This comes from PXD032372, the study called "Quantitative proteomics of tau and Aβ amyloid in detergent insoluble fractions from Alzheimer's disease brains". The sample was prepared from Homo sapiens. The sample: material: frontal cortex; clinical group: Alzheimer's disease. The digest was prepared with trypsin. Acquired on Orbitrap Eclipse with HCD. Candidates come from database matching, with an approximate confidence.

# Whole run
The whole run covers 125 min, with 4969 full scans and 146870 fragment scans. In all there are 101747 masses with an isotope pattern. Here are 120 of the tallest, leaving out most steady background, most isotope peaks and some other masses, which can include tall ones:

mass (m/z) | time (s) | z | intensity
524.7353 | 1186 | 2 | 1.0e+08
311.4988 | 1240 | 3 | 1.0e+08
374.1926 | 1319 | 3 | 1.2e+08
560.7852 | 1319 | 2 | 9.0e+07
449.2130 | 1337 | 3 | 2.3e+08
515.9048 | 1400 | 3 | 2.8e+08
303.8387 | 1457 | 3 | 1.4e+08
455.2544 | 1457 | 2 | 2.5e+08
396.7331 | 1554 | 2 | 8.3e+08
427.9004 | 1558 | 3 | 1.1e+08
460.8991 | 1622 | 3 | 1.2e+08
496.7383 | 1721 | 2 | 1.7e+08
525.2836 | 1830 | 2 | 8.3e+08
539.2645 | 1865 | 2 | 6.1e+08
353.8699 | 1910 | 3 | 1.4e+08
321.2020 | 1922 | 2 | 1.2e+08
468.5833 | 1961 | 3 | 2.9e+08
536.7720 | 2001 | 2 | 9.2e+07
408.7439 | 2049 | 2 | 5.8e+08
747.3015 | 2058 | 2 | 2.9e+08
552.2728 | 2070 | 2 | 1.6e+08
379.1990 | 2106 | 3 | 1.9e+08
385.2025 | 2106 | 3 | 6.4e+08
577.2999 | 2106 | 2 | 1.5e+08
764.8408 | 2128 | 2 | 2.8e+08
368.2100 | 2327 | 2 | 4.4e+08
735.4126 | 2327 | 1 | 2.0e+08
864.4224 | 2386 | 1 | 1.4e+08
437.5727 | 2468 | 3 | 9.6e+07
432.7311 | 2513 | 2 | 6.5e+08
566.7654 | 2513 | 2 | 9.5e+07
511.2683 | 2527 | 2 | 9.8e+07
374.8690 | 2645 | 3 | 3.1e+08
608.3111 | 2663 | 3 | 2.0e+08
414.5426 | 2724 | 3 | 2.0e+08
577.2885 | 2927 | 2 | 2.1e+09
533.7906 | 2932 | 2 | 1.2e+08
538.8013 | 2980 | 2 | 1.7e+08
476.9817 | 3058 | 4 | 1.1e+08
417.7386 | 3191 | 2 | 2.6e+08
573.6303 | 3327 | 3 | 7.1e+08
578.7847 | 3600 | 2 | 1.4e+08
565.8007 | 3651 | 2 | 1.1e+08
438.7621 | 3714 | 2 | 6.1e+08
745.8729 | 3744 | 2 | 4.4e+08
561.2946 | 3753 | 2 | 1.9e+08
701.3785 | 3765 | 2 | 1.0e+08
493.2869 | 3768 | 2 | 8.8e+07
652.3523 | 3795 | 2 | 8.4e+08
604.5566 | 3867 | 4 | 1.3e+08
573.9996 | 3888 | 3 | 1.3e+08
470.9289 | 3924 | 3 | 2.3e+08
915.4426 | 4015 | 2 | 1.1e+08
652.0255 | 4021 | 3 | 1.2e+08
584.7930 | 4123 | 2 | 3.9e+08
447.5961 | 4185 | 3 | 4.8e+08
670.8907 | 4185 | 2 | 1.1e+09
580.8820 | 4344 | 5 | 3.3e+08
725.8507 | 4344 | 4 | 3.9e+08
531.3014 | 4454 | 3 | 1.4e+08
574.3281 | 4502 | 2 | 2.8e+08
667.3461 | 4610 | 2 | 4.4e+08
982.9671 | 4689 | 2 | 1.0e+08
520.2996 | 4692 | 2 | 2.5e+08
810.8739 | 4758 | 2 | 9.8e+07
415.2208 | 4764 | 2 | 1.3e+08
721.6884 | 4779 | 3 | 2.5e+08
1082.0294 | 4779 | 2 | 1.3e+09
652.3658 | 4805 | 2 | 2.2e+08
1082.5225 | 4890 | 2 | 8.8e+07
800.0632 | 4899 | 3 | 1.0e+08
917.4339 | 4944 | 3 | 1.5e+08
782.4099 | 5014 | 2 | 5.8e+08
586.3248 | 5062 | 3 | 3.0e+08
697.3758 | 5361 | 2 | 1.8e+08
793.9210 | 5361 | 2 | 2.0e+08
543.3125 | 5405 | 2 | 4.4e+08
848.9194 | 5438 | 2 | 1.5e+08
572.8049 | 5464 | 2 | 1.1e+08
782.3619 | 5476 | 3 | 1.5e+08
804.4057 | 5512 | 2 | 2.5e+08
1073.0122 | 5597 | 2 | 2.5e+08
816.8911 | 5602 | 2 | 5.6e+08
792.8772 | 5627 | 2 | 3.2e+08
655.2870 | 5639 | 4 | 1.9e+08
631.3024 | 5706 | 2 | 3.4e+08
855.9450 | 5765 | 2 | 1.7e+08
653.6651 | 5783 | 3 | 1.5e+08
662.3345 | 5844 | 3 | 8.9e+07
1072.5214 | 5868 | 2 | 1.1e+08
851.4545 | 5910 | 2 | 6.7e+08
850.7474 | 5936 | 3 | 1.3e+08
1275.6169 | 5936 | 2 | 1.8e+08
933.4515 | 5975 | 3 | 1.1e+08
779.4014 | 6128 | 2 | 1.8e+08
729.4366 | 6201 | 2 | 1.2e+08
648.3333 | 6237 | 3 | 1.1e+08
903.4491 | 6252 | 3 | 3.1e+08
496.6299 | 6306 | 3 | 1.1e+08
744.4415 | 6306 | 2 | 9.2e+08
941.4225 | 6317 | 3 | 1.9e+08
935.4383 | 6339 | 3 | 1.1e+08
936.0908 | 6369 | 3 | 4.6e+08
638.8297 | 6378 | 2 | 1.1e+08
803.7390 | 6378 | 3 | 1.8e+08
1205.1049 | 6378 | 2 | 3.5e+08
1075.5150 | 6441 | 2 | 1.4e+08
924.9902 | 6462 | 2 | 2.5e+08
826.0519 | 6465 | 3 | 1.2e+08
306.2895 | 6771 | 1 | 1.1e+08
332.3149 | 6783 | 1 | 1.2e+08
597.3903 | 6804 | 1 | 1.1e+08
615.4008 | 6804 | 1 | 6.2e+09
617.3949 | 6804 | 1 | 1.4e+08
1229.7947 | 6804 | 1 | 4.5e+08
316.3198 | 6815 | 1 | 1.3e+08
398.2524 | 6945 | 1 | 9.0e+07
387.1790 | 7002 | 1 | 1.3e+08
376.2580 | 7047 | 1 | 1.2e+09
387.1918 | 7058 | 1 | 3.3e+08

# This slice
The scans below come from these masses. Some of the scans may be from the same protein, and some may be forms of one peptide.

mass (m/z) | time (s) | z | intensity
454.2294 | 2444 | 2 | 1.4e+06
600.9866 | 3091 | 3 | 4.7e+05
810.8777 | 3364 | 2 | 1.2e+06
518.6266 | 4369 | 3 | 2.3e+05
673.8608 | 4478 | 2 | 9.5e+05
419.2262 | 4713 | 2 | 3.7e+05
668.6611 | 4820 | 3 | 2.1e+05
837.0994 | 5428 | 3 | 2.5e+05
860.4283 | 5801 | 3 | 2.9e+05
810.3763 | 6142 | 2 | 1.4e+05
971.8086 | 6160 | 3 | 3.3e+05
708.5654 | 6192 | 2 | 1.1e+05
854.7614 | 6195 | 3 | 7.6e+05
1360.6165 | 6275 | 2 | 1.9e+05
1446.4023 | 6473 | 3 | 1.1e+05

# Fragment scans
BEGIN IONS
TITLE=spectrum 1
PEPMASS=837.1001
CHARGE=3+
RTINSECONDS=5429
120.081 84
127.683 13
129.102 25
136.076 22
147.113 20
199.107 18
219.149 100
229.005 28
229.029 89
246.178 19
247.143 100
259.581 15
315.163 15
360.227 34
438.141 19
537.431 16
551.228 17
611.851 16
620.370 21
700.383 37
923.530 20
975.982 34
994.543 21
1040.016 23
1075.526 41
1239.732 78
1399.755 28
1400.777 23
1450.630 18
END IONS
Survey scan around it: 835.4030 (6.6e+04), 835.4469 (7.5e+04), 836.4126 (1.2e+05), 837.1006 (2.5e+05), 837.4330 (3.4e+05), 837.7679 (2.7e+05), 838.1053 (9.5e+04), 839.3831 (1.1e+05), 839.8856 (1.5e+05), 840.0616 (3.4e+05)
Fragment matches: 120.08 imm. F, 129.10 y1-H2O, 136.08 imm. Y, 147.11 y1, 219.15 a2, 246.18 y2, 247.14 b2, 360.23 b3, 438.14 int C[Carbamidomethyl]YN, 551.23 int C[Carbamidomethyl]YNL, 611.85 y11-NH3²⁺, 620.37 y11²⁺, 700.38 y12²⁺, 1040.02 y17²⁺, 1075.53 y18²⁺, 1239.73 y11, 1399.76 y12
Top hit: VFLAEC[Carbamidomethyl]YNLC[Carbamidomethyl]PEQDKILVAVK (high, 90%)
From: BDNF/NT-3 growth factors receptor (NTRK2, Q16620)

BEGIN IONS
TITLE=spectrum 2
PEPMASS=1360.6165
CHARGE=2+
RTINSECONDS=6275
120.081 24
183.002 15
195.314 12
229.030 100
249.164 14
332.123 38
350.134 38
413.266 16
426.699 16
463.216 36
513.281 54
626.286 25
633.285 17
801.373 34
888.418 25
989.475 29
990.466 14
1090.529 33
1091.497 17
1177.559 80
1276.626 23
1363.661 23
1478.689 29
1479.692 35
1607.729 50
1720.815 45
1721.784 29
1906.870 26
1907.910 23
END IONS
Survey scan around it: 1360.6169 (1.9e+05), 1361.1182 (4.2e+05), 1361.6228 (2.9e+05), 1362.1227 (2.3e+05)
Fragment matches: 120.08 imm. F, 332.12 b3-H2O, 350.13 b3, 463.22 b4, 513.28 y5, 626.29 b5, 888.42 y10, 989.48 y11, 1090.53 y12, 1177.56 y13, 1276.63 y14, 1363.66 y15, 1478.69 y16, 1479.69 y16 isotope, 1607.73 y17, 1720.82 y18, 1906.87 y19
Top hit: DSFIYSTWLEDSVSTTSGGSSPGPSR (very high, 99%)
From: Rap1 GTPase-activating protein 1 (RAP1GAP, P47736)

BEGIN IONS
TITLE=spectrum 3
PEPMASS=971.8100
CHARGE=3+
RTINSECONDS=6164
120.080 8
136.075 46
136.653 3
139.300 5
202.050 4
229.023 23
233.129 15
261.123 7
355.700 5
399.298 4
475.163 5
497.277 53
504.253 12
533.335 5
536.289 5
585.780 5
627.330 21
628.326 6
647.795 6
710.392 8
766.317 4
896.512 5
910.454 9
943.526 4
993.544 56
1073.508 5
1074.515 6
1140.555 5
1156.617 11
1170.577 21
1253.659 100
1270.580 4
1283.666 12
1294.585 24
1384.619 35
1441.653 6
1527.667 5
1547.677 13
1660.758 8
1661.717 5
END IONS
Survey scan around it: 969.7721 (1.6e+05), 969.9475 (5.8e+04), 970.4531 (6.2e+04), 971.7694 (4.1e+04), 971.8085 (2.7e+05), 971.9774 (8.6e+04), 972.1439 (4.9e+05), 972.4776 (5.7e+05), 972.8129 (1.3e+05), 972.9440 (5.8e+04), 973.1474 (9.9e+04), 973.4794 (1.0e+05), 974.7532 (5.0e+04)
Fragment matches: 120.08 imm. F, 136.08 imm. Y, 233.13 int PY-CO, 261.12 int PY, 355.70 y6²⁺, 475.16 b4, 497.28 y9²⁺, 627.33 y11²⁺, 710.39 y6, 896.51 y8, 910.45 b8, 993.54 y9, 1140.56 b10, 1156.62 y10, 1253.66 y11, 1384.62 b12, 1547.68 b13, 1660.76 b14
Top hit: C[Pyro-carbamidomethyl]SFPPPLKTEEDYIPYPSVHEVLGR (very low, 35%)
From: Rap1 GTPase-activating protein 1 (RAP1GAP, P47736), if the peptide is right

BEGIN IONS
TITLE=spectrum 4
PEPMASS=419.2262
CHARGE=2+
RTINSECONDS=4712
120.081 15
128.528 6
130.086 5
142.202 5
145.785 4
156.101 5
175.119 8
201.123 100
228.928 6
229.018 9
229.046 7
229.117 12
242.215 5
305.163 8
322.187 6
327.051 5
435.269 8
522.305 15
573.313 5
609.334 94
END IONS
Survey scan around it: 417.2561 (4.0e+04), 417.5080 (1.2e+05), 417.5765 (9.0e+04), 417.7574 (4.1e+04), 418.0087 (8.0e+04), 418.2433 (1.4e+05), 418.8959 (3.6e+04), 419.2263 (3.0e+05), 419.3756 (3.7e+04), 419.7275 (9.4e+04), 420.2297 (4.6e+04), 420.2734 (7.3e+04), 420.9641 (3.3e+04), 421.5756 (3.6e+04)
Fragment matches: 120.08 imm. F, 175.12 y1, 201.12 a2, 229.12 b2, 305.16 y2-NH3, 322.19 y2, 435.27 y3, 522.31 y4, 609.33 y5
Top hit: DLSSIFR (very high, 99%)
From: Mitogen-activated protein kinase 11 (MAPK11, Q15759) (or a close relative)

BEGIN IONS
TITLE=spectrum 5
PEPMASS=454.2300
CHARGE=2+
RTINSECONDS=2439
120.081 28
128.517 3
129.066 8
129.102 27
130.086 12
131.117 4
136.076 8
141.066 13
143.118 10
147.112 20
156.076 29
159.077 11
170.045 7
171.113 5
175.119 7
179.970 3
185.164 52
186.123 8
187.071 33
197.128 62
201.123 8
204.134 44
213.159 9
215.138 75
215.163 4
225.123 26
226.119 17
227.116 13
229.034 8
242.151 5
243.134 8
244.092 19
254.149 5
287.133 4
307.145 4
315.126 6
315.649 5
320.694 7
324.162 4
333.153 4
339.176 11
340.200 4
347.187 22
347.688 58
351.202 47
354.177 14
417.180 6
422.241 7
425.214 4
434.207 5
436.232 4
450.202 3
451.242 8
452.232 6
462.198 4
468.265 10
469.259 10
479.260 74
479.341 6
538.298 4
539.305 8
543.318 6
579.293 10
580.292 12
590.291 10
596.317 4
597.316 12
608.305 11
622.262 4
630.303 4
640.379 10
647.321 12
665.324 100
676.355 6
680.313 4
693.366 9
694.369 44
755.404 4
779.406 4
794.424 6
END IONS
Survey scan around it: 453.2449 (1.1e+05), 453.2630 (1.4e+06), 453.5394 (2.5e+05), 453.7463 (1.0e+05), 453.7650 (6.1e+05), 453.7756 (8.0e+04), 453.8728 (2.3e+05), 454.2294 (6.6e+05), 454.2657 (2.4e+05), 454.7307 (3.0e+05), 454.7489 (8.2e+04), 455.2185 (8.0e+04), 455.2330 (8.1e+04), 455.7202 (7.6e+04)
Fragment matches: 120.08 imm. F, 129.10 y1-H2O, 130.09 y1-NH3, 147.11 y1, 186.12 y2-H2O, 204.13 y2, 215.14 a2, 225.12 b2-H2O, 243.13 b2, 244.09 int GEG, 324.16 y7-H2O²⁺, 333.15 int GAFG, 351.20 y3, 422.24 y4, 479.26 y5, 590.29 y6-H2O, 608.31 y6, 665.32 y7
Top hit: ELGEGAFGK (very high, 99%)
From: BDNF/NT-3 growth factors receptor (NTRK2, Q16620) (or a close relative)

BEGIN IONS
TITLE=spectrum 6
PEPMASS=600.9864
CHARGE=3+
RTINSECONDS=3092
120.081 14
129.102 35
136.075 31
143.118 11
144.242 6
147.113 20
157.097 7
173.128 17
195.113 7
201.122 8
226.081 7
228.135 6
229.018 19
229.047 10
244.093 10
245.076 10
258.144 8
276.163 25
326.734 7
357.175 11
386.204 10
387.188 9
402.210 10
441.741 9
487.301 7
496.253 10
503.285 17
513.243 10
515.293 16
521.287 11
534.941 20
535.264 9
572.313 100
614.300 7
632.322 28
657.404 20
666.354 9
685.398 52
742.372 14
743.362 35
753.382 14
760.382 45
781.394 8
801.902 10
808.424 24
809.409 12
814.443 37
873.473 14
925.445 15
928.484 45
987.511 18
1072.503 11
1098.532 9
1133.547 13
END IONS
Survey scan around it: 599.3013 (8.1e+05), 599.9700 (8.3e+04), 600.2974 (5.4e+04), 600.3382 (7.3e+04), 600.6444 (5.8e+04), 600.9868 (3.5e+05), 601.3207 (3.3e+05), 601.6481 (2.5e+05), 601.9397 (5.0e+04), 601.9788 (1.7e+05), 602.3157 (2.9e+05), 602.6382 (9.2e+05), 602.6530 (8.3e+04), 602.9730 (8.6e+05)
Fragment matches: 129.10 y1-H2O, 147.11 y1, 226.08 int EN-H2O, 228.14 int NI, 244.09 int EN, 258.14 y2-H2O, 357.18 int IEN, 386.20 y3-H2O, 387.19 y3-NH3, 402.21 b4, 487.30 a5, 503.29 y4, 515.29 b5, 521.29 b10²⁺, 572.31 b6, 632.32 y5, 657.40 a7, 685.40 b7, 742.37 y6-H2O, 743.36 y6-NH3, 760.38 y6, 814.44 b8, 873.47 y7, 928.48 b9, 987.51 y8, 1098.53 y9-H2O
Top hit: RSSAIGIENIQEVQEK (very high, 99%)
From: Rap1 GTPase-activating protein 1 (RAP1GAP, P47736)

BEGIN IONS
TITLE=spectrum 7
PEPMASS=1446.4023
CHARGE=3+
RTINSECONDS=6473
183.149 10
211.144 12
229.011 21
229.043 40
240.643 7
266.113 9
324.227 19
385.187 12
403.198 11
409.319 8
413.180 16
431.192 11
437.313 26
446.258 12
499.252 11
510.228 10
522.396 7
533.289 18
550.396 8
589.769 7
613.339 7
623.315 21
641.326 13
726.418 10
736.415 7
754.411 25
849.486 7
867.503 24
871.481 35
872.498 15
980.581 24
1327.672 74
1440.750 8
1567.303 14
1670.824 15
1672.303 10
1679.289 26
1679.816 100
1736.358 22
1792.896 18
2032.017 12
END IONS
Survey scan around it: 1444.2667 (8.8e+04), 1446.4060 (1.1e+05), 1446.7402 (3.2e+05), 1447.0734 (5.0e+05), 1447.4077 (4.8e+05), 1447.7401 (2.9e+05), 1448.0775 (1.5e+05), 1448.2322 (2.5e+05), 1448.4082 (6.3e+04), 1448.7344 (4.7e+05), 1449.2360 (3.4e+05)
Fragment matches: 183.15 int PL-CO, 211.14 int PL, 266.11 b3-H2O, 324.23 int PLI, 403.20 a4, 413.18 b4-H2O, 431.19 b4, 437.31 int PLIL, 446.26 y4, 510.23 b5-H2O, 533.29 y5, 550.40 int PLILL, 623.32 b6-H2O, 641.33 b6, 726.42 a7, 754.41 b7, 849.49 b8-H2O, 867.50 b8, 871.48 y8, 980.58 b9, 1327.67 y12, 1440.75 y13, 1670.82 y30-NH3²⁺, 1679.29 y30²⁺
Top hit: EGPFPLILLPQFGGYWIEGTNHEITSIPETEPLQSPTTK (high, 90%)
From: Rap1 GTPase-activating protein 1 (RAP1GAP, P47736)

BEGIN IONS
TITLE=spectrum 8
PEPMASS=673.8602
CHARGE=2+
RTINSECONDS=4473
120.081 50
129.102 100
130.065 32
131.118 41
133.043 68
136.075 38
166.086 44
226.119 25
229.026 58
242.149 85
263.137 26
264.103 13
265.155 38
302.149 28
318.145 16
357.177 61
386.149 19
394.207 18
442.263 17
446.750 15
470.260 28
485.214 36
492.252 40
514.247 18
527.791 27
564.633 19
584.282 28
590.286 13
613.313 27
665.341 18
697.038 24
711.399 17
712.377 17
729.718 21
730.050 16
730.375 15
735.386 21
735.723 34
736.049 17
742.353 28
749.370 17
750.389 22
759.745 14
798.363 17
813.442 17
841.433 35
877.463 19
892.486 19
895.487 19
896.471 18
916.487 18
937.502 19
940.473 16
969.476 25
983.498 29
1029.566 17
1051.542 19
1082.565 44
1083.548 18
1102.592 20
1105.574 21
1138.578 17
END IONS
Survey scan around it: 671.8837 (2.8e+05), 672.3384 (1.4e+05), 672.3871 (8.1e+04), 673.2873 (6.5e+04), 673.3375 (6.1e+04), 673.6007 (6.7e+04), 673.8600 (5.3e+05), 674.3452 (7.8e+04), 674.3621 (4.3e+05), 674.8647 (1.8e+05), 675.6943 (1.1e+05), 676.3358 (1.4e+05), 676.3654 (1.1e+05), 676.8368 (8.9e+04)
Fragment matches: 129.10 y1-H2O, 242.15 b2, 357.18 b3, 442.26 a4, 470.26 b4, 665.34 precursor-NH3²⁺, 749.37 y6, 877.46 y7, 1105.57 y9
Top hit: LQDIKEKETDK (high, 90%)
From: Single-pass membrane and coiled-coil domain-containing protein 3 (SMCO3, A2RU48)

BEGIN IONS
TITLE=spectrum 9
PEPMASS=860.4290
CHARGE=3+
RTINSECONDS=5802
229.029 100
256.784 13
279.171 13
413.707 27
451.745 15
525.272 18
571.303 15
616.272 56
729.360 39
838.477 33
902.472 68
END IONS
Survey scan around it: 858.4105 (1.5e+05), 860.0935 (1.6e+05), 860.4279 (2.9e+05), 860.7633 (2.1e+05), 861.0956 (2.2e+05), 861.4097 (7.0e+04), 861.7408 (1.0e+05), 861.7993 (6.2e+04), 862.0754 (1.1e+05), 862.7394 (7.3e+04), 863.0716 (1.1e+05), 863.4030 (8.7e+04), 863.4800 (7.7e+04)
Fragment matches: 413.71 b7²⁺, 451.75 y8²⁺, 525.27 y9²⁺, 616.27 b5, 729.36 b6, 838.48 y8-CH4SO, 902.47 y8
Top hit: TYHDVIPISC[Carbamidomethyl]LTEFPNVVQM[Oxidation]AK via the M+1 peak (low, 50%) or TYHDVIPISC[Carbamidomethyl]LTEFP[Oxidation]NVVQMAK via the M+1 peak (very low, 5%)
Too few site-determining ions to place the modification firmly.
From: Rap1 GTPase-activating protein 1 (RAP1GAP, P47736), if the peptide is right

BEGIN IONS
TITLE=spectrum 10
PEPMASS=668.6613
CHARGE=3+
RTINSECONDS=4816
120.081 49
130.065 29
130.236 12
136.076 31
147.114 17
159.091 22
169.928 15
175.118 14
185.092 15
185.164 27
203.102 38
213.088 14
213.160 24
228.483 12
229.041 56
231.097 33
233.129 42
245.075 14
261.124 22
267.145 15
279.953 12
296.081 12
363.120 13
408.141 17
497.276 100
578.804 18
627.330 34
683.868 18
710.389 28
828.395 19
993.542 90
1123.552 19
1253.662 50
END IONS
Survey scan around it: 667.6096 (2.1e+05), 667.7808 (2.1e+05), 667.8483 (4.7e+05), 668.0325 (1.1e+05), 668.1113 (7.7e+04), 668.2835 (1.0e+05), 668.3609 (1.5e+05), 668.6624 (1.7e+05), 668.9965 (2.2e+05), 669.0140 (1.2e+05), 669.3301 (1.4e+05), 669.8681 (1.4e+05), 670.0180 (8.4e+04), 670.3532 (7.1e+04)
Fragment matches: 136.08 imm. Y, 175.12 y1, 185.09 int PS, 185.16 int VL-CO, 203.10 a2, 213.09 b2-H2O, 213.16 int VL, 231.10 b2, 245.08 int ED, 497.28 y9²⁺, 578.80 y10²⁺, 627.33 y11²⁺, 683.87 y12²⁺, 710.39 y6, 993.54 y9, 1253.66 y11
Top hit: TEEDYIPYPSVHEVLGR (high, 90%)
From: Rap1 GTPase-activating protein 1 (RAP1GAP, P47736)

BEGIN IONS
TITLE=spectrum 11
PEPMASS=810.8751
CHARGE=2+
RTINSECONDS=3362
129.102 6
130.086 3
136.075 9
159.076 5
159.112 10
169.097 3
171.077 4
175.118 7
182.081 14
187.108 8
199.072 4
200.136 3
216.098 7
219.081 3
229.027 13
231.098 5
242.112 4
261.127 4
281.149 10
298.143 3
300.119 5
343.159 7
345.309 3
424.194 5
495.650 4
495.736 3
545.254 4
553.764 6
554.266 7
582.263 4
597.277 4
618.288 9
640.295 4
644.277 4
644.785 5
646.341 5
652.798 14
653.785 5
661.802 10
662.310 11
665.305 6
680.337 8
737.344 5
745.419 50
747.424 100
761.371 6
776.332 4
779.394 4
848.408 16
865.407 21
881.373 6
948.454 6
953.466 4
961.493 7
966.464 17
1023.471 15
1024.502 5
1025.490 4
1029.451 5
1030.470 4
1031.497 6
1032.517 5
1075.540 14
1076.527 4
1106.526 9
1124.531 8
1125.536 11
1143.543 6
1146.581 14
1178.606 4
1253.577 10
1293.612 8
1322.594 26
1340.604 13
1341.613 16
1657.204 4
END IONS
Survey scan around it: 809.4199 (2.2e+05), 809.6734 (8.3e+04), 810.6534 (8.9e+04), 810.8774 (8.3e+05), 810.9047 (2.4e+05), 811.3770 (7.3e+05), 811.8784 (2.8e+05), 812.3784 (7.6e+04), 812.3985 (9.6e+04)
Fragment matches: 136.08 imm. Y, 182.08 y1, 200.14 a3, 281.15 y2, 343.16 b4, 424.19 int THGQ, 553.76 b12-H2O²⁺, 554.27 b12-NH3²⁺, 618.29 b13-H2O²⁺, 661.80 b14-H2O²⁺, 680.34 b7, 737.34 b8, 865.41 b9, 948.45 b10-H2O, 966.46 b10, 1023.47 b11, 1106.53 b12-H2O, 1124.53 b12, 1125.54 b12 isotope, 1253.58 b13, 1322.59 b14-H2O, 1340.60 b14, 1341.61 b14 isotope
Top hit: GGLDVTHGQTGTESVY (very high, 99%)
From: Rap1 GTPase-activating protein 1 (RAP1GAP, P47736)

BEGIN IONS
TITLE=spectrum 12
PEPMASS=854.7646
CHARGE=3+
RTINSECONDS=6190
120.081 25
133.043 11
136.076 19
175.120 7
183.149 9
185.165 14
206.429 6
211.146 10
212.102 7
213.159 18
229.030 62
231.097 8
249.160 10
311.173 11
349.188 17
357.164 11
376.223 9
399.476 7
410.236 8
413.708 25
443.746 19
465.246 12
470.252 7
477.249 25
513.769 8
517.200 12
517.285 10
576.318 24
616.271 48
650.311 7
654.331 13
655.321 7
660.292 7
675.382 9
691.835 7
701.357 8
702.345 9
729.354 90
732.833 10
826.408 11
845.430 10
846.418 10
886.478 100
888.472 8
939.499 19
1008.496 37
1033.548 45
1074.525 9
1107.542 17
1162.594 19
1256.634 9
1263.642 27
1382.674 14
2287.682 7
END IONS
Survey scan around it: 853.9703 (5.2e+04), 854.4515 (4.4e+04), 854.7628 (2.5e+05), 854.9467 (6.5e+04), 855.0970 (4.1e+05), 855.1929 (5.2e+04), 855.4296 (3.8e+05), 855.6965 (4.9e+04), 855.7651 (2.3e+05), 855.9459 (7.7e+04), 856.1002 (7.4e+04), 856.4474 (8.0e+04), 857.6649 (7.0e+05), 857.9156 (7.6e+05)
Fragment matches: 120.08 imm. F, 133.04 imm. C(cam), 136.08 imm. Y, 183.15 int IP-CO, 185.17 int VI-CO, 211.15 int IP, 212.10 int PN, 213.16 int VI, 231.10 int TE, 311.17 int PNV, 349.19 y3, 413.71 b7²⁺, 443.75 y8²⁺, 465.25 int HDVI, 470.25 b8²⁺, 477.25 y4, 513.77 b9²⁺, 517.20 b4, 517.29 y9²⁺, 576.32 y5, 616.27 b5, 650.31 b11²⁺, 675.38 y6, 691.84 b12-H2O²⁺, 701.36 a6, 729.35 b6, 826.41 b7, 886.48 y8, 939.50 b8, 1008.50 b9-H2O, 1033.55 y9, 1107.54 b19²⁺, 1162.59 y10, 1263.64 y11, 1382.67 b12-H2O
Top hit: TYHDVIPISC[Carbamidomethyl]LTEFPNVVQMAK (very high, 99%)
From: Rap1 GTPase-activating protein 1 (RAP1GAP, P47736)

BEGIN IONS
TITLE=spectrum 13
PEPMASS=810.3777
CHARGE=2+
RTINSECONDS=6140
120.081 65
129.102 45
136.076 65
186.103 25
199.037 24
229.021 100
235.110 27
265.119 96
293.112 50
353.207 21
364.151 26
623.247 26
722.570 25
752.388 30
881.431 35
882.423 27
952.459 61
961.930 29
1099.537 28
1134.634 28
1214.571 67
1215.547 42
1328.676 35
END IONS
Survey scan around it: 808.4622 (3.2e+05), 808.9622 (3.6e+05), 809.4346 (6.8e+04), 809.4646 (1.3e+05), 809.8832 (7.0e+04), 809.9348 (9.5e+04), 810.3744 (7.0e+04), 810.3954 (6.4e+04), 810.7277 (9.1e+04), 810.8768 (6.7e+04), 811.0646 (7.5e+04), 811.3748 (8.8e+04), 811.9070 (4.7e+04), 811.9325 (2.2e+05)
Fragment matches: 120.08 imm. F, 129.10 y1-H2O, 136.08 imm. Y, 265.12 a2, 293.11 b2, 752.39 y6, 881.43 y7, 952.46 y8, 1099.54 y9, 1214.57 y10
Top hit: EYLDFAEFEDTLK (very high, 99%)
From: LisH domain-containing protein ARMC9 (ARMC9, Q7Z3E5)

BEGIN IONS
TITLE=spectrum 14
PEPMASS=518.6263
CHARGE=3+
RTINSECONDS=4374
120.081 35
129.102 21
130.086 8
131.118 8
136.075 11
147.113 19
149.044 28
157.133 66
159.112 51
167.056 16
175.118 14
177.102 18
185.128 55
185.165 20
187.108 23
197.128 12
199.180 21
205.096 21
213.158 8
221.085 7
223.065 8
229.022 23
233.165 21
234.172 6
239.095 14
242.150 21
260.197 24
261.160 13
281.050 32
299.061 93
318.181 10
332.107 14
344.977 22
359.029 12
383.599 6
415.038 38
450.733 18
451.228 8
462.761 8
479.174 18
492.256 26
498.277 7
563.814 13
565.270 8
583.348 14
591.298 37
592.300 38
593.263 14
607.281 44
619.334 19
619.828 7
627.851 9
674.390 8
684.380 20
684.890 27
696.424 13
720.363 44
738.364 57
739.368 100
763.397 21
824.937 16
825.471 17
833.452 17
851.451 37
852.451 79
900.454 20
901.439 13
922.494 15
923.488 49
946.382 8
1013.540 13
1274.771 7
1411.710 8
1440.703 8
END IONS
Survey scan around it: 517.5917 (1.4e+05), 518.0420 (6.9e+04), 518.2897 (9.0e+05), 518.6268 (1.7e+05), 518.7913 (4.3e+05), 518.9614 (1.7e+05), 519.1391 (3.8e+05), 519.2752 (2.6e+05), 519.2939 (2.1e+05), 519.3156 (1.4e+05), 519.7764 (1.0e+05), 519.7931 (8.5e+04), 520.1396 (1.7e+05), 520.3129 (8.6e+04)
Fragment matches: 159.11 a2, 175.12 y1, 187.11 b2, 450.73 y8²⁺, 563.81 y10²⁺, 619.33 y11-NH3²⁺, 627.85 y11²⁺, 684.38 y12²⁺, 763.40 y7, 900.45 y8, 1013.54 y9
Top hit: SVLQLLHSTSDVVR (high, 90%)
From: LisH domain-containing protein ARMC9 (ARMC9, Q7Z3E5)
Probable second peptide in the scan: GFLIDGYPR (2+), giving 205.10 b2, 318.18 b3, 492.26 y4, 607.28 y5, 720.36 y6, 833.45 y7

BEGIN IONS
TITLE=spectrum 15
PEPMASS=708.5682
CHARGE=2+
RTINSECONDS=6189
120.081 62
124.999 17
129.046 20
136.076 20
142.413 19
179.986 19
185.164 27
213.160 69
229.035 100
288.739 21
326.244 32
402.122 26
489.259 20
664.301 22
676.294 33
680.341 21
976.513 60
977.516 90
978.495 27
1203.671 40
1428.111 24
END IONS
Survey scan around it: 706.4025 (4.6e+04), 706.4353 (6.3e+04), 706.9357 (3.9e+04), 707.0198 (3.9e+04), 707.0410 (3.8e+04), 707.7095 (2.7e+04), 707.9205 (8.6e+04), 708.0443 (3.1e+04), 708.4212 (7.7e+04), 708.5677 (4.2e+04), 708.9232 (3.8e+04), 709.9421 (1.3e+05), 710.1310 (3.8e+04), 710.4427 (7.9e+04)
Fragment matches: none made
Top hit: unknown

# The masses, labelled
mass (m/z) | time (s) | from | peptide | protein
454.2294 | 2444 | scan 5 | ELGEGAFGK | NTRK2 (or a close relative)
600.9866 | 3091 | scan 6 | RSSAIGIENIQEVQEK | RAP1GAP
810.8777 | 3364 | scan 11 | GGLDVTHGQTGTESVY | RAP1GAP
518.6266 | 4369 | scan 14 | SVLQLLHSTSDVVR | ARMC9
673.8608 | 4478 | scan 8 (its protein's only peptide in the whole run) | LQDIKEKETDK | SMCO3 (rests on one peptide)
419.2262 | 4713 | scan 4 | DLSSIFR | MAPK11 (or a close relative)
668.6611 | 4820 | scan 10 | TEEDYIPYPSVHEVLGR | RAP1GAP
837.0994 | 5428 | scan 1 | VFLAEC[Carbamidomethyl]YNLC[Carbamidomethyl]PEQDKILVAVK | NTRK2
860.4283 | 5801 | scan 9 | TYHDVIPISC[Carbamidomethyl]LTEFPNVVQM[Oxidation]AK via the M+1 peak (uncertain) | RAP1GAP, if the peptide is right
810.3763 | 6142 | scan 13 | EYLDFAEFEDTLK | ARMC9
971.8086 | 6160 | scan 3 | C[Pyro-carbamidomethyl]SFPPPLKTEEDYIPYPSVHEVLGR (only a guess) | RAP1GAP, if the peptide is right
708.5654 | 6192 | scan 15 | unlabelled | -
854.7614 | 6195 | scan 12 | TYHDVIPISC[Carbamidomethyl]LTEFPNVVQMAK | RAP1GAP
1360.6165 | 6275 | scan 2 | DSFIYSTWLEDSVSTTSGGSSPGPSR | RAP1GAP
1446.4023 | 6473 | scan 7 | EGPFPLILLPQFGGYWIEGTNHEITSIPETEPLQSPTTK | RAP1GAP

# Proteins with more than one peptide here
- Scans 1 and 5: 2 peptides of BDNF/NT-3 growth factors receptor (NTRK2, Q16620). These scans cover residues 543-572 of its 822 residues. 1 of the peptides could also come from a close relative.
- Scans 2, 6, 7, 10, 11 and 12: 6 peptides of Rap1 GTPase-activating protein 1 (RAP1GAP, P47736). These scans cover residues 23-78, 137-158, 241-256, 497-512 and 605-630 of its 663 residues. Scans 3 and 9 may belong here too.
- Scans 13 and 14: 2 peptides of LisH domain-containing protein ARMC9 (ARMC9, Q7Z3E5). These scans cover residues 17-29 and 375-388 of its 818 residues.